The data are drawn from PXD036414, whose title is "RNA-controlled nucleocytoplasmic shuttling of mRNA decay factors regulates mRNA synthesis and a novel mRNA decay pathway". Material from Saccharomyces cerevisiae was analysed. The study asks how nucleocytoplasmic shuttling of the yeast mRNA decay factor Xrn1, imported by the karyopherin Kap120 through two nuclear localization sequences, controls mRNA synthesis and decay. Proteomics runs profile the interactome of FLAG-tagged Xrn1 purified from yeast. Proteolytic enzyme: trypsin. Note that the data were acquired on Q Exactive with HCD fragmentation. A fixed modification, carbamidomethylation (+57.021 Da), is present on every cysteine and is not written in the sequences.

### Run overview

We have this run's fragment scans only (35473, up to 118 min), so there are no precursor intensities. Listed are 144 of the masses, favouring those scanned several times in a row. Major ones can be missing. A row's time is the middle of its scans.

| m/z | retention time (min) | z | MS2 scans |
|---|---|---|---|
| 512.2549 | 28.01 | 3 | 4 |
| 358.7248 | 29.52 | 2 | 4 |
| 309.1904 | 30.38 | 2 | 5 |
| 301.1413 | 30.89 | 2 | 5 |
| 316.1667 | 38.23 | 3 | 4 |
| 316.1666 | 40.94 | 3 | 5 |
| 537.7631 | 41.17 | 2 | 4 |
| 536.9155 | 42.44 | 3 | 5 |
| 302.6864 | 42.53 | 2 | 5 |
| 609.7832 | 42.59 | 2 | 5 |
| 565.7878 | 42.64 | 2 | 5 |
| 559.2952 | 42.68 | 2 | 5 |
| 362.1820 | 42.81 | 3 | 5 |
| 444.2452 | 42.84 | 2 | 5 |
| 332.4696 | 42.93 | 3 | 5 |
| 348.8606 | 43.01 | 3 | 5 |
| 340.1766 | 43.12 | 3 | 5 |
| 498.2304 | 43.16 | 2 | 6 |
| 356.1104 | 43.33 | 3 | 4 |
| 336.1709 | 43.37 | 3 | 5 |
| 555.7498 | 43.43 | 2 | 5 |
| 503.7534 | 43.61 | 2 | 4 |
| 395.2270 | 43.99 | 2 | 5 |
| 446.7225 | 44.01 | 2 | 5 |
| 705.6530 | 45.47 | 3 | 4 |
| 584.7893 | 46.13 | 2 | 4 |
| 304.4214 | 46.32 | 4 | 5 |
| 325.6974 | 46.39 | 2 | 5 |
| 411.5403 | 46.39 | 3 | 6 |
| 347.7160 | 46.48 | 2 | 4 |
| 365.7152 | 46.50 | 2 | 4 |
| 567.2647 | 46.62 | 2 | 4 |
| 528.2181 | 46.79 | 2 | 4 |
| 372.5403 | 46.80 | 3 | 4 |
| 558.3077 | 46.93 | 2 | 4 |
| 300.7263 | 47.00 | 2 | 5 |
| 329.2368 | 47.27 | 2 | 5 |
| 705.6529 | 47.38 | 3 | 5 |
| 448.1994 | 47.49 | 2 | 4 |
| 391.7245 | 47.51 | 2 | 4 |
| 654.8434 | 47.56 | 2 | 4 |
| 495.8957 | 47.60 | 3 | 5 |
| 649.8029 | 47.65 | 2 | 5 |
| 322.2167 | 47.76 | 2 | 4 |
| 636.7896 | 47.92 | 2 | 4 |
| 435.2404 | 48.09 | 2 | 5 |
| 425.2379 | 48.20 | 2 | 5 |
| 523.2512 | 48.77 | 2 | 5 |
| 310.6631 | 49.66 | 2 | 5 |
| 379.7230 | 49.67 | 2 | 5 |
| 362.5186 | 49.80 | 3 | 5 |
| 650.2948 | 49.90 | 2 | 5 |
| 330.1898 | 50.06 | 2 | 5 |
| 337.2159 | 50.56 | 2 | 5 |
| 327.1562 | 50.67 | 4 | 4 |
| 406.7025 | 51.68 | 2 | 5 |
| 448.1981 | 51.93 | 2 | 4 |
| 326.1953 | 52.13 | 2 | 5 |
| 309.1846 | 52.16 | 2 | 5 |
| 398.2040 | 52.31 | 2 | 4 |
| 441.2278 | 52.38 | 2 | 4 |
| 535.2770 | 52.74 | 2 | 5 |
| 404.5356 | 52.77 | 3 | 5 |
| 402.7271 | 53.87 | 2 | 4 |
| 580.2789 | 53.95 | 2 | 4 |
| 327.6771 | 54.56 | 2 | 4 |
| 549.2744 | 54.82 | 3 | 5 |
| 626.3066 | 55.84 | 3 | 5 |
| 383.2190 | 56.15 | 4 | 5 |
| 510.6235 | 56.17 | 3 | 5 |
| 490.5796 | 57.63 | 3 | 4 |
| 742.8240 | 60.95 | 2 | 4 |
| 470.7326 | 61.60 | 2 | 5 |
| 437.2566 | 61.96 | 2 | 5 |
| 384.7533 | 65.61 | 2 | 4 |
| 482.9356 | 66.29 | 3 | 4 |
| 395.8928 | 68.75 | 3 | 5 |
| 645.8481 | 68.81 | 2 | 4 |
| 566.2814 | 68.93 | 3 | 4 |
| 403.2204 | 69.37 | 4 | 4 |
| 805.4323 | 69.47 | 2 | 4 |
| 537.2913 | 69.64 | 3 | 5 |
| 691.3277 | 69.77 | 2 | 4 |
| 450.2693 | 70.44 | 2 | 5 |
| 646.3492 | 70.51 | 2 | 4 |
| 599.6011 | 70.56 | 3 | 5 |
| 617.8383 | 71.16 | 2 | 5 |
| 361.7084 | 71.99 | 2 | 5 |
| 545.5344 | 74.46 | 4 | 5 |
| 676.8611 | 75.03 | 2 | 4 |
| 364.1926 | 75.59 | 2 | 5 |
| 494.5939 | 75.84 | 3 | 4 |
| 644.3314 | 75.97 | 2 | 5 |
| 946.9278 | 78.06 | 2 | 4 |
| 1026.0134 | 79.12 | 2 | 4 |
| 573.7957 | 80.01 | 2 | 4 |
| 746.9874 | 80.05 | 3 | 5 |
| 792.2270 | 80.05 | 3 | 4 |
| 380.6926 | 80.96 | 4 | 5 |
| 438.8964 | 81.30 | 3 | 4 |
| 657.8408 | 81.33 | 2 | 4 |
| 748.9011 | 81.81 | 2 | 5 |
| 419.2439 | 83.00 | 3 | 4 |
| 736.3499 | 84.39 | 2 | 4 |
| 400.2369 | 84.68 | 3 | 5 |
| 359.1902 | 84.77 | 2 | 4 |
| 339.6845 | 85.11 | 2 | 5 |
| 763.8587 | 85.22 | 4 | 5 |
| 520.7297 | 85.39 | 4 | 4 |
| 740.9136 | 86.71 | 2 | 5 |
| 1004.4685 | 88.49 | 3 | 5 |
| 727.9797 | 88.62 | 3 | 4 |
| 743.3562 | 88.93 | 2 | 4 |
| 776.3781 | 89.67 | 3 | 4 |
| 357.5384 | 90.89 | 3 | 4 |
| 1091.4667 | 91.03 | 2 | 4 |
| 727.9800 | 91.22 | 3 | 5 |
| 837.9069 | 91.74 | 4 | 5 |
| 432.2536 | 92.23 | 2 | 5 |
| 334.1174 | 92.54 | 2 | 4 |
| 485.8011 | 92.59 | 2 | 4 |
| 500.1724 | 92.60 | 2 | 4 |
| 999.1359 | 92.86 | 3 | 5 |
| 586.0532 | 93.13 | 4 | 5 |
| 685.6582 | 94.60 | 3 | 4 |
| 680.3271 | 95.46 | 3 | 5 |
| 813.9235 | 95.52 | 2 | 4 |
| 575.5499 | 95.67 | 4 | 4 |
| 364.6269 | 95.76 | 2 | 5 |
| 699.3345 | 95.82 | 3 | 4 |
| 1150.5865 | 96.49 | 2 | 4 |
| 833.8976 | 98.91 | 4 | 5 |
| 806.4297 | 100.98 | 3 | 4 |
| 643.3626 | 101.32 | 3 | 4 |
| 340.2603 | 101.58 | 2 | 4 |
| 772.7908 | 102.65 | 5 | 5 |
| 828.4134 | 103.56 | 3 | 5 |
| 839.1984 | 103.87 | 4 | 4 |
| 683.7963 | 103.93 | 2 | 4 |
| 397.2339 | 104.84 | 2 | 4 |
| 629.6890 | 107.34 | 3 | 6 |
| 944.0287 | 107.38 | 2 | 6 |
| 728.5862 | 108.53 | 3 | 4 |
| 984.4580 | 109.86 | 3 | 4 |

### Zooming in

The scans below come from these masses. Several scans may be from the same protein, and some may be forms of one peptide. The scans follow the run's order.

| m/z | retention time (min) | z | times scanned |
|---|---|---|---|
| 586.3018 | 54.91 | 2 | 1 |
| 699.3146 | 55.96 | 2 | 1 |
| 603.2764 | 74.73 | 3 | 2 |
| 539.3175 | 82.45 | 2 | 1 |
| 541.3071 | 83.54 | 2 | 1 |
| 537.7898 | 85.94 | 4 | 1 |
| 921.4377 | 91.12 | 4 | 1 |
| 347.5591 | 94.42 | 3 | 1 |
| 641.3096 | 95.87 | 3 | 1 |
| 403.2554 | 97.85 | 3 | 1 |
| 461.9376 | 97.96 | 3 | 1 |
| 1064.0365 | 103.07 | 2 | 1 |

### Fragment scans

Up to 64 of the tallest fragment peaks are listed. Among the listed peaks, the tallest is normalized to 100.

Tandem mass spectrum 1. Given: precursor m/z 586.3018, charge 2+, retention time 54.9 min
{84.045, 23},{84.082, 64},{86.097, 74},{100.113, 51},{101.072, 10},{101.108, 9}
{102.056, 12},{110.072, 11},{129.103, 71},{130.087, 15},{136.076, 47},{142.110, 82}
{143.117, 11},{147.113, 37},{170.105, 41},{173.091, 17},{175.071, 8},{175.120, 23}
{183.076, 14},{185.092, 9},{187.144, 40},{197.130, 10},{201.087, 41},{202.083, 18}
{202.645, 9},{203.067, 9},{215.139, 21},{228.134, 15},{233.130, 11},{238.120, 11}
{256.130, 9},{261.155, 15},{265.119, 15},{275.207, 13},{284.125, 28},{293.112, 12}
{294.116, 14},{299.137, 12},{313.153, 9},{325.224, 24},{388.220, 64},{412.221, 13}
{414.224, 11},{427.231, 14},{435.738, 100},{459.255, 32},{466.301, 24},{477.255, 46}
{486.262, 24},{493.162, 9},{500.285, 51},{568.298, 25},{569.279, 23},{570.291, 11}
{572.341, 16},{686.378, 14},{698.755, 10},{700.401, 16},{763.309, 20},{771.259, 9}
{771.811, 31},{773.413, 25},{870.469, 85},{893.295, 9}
Candidate: EATPSNIAPGSK - 99%
Peak labels:
  84.045 imm. E-H2O
  84.082 imm. K-NH3
  86.097 imm. L/I
  101.108 imm. K
  102.056 a1
  129.103 y1-H2O
  130.087 y1-NH3
  147.113 y1
  173.091 a2
  183.076 b2-H2O
  201.087 b2
  284.125 b3-H2O
  299.137 internal-PSN
  313.153 internal-APGS
  388.220 y4
  412.221 internal-PSNI
  435.738 y9²⁺
  459.255 y5
  477.255 y10-H2O²⁺
  486.262 y10²⁺
  572.341 y6
  686.378 y7
  773.413 y8
  870.469 y9

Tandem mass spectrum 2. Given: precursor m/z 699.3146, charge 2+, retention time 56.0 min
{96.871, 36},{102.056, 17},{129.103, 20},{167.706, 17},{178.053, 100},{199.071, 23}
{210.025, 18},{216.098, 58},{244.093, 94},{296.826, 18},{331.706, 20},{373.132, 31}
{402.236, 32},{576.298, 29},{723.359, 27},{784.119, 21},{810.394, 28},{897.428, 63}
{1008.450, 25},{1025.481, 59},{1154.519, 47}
Candidate: NEEQSSFSSPSAK - 99%
Peak labels:
  102.056 imm. E
  129.103 y1-H2O
  216.098 a2
  244.093 b2
  373.132 b3
  402.236 y4
  576.298 y6
  723.359 y7
  810.394 y8
  897.428 y9
  1008.450 y10-NH3
  1025.481 y10
  1154.519 y11

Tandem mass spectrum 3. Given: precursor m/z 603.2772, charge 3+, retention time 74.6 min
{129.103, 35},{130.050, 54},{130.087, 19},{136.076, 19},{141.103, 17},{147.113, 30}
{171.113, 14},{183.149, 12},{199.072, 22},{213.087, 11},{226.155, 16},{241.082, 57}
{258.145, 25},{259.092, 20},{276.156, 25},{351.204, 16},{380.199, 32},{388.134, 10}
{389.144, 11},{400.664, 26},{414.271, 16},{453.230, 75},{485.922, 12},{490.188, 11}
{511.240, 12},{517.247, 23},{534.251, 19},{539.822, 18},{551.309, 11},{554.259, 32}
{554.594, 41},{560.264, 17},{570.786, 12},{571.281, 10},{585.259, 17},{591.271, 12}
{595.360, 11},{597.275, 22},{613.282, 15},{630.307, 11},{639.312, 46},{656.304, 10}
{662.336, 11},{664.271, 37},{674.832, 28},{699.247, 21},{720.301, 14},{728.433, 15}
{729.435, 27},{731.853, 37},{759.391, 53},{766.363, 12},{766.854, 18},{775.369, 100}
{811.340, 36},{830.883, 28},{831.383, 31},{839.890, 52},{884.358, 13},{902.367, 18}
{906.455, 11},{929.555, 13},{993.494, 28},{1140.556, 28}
Candidate: [+42.0106]-SESNAHFSFPKEEEK - 99%
Peak labels:
  129.103 y1-H2O
  130.050 b1
  130.087 y1-NH3
  147.113 y1
  226.155 internal-PK
  241.082 b2-H2O
  258.145 y2-H2O
  259.092 b2
  276.156 y2
  380.199 y6²⁺
  388.134 internal-EEE
  517.247 y13³⁺
  560.264 y14³⁺
  570.786 y9²⁺
  597.275 p-H2O³⁺
  613.282 internal-PKEEE
  630.307 y10-H2O²⁺
  639.312 y10²⁺
  662.336 y5
  674.832 y11²⁺
  731.853 y12²⁺
  759.391 y6
  766.363 y13-H2O²⁺
  766.854 y13-NH3²⁺
  775.369 y13²⁺
  830.883 y14-H2O²⁺
  831.383 y14-NH3²⁺
  839.890 y14²⁺
  884.358 b8-H2O
  902.367 b8
  906.455 y7
  993.494 y8
  1140.556 y9

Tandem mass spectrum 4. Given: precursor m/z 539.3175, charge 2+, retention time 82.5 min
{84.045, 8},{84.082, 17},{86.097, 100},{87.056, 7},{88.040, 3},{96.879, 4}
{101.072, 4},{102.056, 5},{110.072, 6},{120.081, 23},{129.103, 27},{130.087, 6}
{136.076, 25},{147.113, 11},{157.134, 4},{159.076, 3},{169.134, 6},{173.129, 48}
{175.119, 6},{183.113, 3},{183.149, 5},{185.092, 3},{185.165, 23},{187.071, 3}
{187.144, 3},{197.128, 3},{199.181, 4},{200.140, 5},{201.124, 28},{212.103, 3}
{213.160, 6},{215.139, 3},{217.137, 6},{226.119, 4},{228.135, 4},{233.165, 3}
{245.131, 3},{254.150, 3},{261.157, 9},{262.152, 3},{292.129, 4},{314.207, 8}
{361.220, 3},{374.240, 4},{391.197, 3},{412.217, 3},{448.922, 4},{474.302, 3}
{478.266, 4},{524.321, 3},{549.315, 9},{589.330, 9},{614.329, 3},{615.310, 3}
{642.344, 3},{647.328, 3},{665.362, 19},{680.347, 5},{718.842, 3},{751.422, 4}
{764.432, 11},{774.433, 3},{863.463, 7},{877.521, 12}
Candidate: SILVYQINK - 99%
Peak labels:
  84.045 imm. Q-NH3
  84.082 imm. K-NH3
  86.097 imm. L/I
  87.056 imm. N
  101.072 imm. Q
  129.103 y1-H2O
  130.087 y1-NH3
  136.076 imm. Y
  147.113 y1
  173.129 a2
  183.113 b2-H2O
  185.165 internal-LV-CO
  200.140 internal-IN-CO
  201.124 b2
  213.160 internal-LV
  228.135 internal-IN
  261.157 y2
  292.129 internal-YQ
  314.207 b3
  374.240 y3
  391.197 internal-VYQ
  665.362 y5
  764.432 y6
  877.521 y7

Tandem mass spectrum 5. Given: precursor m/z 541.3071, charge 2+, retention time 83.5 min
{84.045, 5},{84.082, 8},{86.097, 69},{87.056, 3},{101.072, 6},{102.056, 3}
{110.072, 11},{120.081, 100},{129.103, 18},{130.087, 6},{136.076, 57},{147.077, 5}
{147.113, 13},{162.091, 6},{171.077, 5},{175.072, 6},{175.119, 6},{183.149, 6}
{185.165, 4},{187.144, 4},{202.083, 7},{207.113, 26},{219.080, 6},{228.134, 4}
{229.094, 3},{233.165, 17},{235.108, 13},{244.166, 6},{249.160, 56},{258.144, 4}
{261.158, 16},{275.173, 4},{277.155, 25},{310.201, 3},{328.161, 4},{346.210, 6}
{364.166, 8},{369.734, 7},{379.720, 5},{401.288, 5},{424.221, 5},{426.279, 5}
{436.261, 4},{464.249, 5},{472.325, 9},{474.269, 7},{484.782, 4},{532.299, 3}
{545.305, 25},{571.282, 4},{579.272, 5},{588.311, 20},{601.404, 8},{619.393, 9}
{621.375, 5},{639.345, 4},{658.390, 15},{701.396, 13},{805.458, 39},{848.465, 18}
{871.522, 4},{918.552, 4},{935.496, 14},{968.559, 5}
Candidate: YLFIAQAQK - 99%
Peak labels:
  84.045 imm. Q-NH3
  84.082 imm. K-NH3
  86.097 imm. L/I
  101.072 imm. Q
  120.081 imm. F
  129.103 y1-H2O
  130.087 y1-NH3
  136.076 imm. Y
  147.113 y1
  249.160 a2
  258.144 y2-NH3
  275.173 y2
  277.155 b2
  328.161 internal-QAQ
  346.210 y3
  424.221 b3
  474.269 y4
  532.299 p-H2O²⁺
  545.305 y5
  658.390 y6
  805.458 y7
  935.496 b8

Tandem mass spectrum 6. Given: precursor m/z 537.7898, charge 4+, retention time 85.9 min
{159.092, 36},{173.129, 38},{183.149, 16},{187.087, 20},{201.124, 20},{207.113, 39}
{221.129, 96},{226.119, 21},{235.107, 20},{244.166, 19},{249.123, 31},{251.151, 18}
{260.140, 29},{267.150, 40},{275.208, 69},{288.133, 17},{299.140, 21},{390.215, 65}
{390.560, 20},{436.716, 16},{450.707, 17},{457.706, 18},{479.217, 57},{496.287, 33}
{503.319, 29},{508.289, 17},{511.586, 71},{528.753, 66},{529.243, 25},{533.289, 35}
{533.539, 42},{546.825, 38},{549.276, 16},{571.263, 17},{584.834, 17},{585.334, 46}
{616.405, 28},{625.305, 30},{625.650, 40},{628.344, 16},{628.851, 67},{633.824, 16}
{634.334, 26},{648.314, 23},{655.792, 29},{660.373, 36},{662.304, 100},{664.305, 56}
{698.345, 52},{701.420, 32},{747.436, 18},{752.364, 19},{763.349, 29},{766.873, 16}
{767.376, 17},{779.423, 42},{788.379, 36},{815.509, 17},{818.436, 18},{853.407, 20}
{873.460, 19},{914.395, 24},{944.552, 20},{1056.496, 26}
Candidate: RFGWDTHGVPIEHIIDKK - 99%
Peak labels:
  159.092 imm. W
  275.208 y2
  450.707 b7²⁺
  479.217 b8²⁺
  496.287 y13³⁺
  503.319 y4
  511.586 b13³⁺
  528.753 b9²⁺
  533.289 p-H2O⁴⁺
  533.539 p-NH3⁴⁺
  546.825 y9²⁺
  549.276 b14³⁺
  616.405 y5
  625.305 b16³⁺
  633.824 b11²⁺
  662.304 b5
  698.345 b12²⁺
  763.349 b6
  766.873 b13²⁺
  767.376 b13²⁺+i
  1056.496 b9

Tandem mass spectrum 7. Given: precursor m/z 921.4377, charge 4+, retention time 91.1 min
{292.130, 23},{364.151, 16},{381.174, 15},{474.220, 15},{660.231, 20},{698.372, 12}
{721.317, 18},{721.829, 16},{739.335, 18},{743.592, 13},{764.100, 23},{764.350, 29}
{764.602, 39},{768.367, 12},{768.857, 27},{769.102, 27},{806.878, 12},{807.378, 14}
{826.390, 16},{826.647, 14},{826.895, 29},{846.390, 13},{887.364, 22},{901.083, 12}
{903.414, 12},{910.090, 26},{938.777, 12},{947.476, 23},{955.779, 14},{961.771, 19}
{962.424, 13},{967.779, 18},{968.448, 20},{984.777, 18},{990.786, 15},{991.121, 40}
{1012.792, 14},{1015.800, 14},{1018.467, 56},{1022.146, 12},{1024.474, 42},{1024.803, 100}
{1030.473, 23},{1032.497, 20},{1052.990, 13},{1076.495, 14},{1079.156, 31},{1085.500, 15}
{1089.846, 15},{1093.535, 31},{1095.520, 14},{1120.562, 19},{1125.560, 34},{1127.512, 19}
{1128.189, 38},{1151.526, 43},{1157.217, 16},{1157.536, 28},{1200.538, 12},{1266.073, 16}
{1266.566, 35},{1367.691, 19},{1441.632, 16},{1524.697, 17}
Candidate: none found

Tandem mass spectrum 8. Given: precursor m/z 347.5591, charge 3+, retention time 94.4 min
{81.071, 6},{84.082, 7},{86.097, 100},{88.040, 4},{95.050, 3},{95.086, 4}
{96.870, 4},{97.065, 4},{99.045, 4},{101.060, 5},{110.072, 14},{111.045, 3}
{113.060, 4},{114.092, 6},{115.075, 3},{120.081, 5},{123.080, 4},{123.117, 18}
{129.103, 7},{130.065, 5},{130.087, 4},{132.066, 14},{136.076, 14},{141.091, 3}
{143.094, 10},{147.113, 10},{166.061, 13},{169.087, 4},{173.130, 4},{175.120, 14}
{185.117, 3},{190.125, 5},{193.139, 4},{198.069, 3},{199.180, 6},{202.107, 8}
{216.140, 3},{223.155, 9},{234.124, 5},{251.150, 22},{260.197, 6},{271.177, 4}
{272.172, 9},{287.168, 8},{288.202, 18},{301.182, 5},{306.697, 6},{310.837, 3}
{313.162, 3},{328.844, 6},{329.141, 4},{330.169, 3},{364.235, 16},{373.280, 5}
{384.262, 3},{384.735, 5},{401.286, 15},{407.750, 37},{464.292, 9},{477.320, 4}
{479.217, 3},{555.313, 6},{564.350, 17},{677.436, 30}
Candidate: LIHLYLLR - 99%
Peak labels:
  86.097 imm. L/I
  110.072 imm. H
  136.076 imm. Y
  175.120 y1
  199.180 a2
  223.155 internal-IH-CO
  251.150 internal-IH
  271.177 y2-NH3
  288.202 y2
  364.235 b3
  384.262 y3-NH3
  401.286 y3
  407.750 y6²⁺
  464.292 y7²⁺
  477.320 b4
  564.350 y4
  677.436 y5

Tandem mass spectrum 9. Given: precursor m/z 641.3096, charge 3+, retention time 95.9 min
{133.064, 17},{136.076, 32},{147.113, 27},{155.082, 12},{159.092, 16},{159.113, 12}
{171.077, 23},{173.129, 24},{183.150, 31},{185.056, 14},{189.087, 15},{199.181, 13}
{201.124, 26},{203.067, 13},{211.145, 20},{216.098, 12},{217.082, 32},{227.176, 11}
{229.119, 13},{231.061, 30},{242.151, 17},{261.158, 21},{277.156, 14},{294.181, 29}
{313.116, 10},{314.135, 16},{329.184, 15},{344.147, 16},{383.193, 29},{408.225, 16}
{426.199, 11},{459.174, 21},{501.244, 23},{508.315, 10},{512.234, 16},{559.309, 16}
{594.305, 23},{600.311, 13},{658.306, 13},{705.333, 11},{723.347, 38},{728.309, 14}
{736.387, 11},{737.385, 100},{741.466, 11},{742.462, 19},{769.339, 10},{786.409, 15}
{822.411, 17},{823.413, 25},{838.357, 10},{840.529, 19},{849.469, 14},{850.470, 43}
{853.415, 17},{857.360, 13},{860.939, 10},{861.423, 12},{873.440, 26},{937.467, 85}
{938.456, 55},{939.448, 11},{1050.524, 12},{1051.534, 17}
Candidate: TDPIGDEEQSINDTIFK - 99%
Peak labels:
  147.113 y1
  189.087 a2
  217.082 b2
  277.156 y2-NH3
  294.181 y2
  314.135 b3
  329.184 internal-QSI
  383.193 internal-DPIG
  508.315 y4
  512.234 internal-PIGDE
  728.309 b7
  737.385 y6
  850.470 y7
  853.415 y15²⁺
  857.360 b8
Probable second peptide in the scan: DDIDVEWFNK, charge 2, m/z 640.80; its peaks: b2 231.061, y2 261.158, b3 344.147, y3 408.225, b4 459.174, y4 594.305, y5 723.347, y6 822.411, y8 1050.524

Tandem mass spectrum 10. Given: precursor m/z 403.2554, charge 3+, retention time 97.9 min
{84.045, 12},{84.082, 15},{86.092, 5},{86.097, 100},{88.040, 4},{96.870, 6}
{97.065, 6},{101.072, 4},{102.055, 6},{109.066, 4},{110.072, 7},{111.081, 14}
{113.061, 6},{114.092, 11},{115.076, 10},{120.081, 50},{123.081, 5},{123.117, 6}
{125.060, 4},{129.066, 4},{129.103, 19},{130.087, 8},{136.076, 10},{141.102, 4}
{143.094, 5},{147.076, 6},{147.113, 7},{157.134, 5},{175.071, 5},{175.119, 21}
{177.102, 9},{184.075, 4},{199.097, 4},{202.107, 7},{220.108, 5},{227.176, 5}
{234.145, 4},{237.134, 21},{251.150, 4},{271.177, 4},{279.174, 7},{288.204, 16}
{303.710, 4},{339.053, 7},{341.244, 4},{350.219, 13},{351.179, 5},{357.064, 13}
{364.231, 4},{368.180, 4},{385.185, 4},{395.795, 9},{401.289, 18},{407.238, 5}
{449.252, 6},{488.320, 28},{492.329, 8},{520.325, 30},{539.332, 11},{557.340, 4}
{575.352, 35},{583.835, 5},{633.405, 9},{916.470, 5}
Candidate: VHILGISSLLR - 99%
Peak labels:
  86.097 imm. L/I
  110.072 imm. H
  147.076 internal-SS-CO
  175.071 internal-SS
  175.119 y1
  227.176 internal-IL
  237.134 b2
  251.150 internal-HI
  271.177 y2-NH3
  279.174 y5-H2O²⁺
  288.204 y2
  350.219 b3
  364.231 y7-H2O²⁺
  401.289 y3
  488.320 y4
  492.329 a5
  520.325 b5
  557.340 y5-H2O
  575.352 y5
  633.405 b6

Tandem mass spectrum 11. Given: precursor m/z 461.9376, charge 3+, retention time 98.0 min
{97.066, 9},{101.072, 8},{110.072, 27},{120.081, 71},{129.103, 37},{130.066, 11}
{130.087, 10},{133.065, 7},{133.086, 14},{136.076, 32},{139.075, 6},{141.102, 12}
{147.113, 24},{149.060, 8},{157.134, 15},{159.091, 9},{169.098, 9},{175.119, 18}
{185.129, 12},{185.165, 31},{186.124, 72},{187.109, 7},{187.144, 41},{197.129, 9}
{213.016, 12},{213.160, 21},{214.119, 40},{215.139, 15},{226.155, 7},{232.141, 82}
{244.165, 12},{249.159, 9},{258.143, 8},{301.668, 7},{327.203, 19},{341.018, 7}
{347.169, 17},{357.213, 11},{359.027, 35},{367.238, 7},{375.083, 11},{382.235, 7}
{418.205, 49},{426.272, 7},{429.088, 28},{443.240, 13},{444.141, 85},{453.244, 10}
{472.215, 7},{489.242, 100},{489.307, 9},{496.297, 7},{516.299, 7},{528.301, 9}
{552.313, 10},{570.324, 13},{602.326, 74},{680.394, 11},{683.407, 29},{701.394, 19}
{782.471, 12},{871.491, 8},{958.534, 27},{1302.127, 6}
Candidate: NVIVSGIVLAADGR - 99%
Peak labels:
  157.134 internal-LA-CO
  169.098 internal-VS-H2O
  175.119 y1
  185.129 internal-LA
  185.165 internal-VI-CO
  186.124 a2
  187.109 internal-VS
  213.160 internal-VI
  214.119 b2
  232.141 y2
  258.143 internal-SGI
  301.668 y6²⁺
  327.203 b3
  347.169 y3
  357.213 internal-IVSG
  418.205 y4
  426.272 b4
  472.215 y5-NH3
  489.242 y5
  552.313 b6-H2O
  570.324 b6
  602.326 y6
  683.407 b7
  701.394 y7
  782.471 b8
  958.534 y10

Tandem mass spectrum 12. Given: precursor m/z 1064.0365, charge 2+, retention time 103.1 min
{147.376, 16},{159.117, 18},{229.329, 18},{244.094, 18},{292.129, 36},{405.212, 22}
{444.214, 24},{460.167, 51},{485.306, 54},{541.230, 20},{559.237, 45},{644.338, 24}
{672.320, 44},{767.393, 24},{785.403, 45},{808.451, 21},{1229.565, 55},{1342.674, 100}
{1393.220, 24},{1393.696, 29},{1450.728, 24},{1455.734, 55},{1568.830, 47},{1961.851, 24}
Candidate: TDQDVLIIM[+15.9949]DTNIYSELK - 90%
Peak labels:
  244.094 internal-DQ
  460.167 b4
  541.230 b5-H2O
  559.237 b5
  672.320 b6
  767.393 b7-H2O
  785.403 b7
  1229.565 y10
  1342.674 y11
  1455.734 y12
  1568.830 y13

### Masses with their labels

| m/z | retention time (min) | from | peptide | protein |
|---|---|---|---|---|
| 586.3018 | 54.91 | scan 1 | EATPSNIAPGSK | HIR2 |
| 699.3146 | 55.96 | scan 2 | NEEQSSFSSPSAK | PAN1 |
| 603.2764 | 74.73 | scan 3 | [+42.0106]-SESNAHFSFPKEEEK | ILS1 |
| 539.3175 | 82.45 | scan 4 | SILVYQINK | HIR2 |
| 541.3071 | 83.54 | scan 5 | YLFIAQAQK | IPI3 |
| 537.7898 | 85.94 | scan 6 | RFGWDTHGVPIEHIIDKK | ILS1 |
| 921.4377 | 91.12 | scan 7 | unassigned | - |
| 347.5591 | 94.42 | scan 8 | LIHLYLLR | APL6 |
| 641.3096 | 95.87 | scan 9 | TDPIGDEEQSINDTIFK | ILS1 |
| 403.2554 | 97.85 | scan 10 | VHILGISSLLR | KAP120 |
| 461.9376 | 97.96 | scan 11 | NVIVSGIVLAADGR | ILS1 |
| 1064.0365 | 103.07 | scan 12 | TDQDVLIIM[+15.9949]DTNIYSELK | ILS1 |

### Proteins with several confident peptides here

- Scans 1 and 4: 2 peptides of Protein HIR2 (HIR2, P32480). These scans cover residues 187-195 and 458-469 of its 875 residues.
- Scans 3, 6, 9, 11 and 12: 5 peptides of Isoleucine--tRNA ligase, cytoplasmic (ILS1, P09436). These scans cover residues 2-16, 81-98, 588-601, 966-983 and 1050-1066 of its 1072 residues.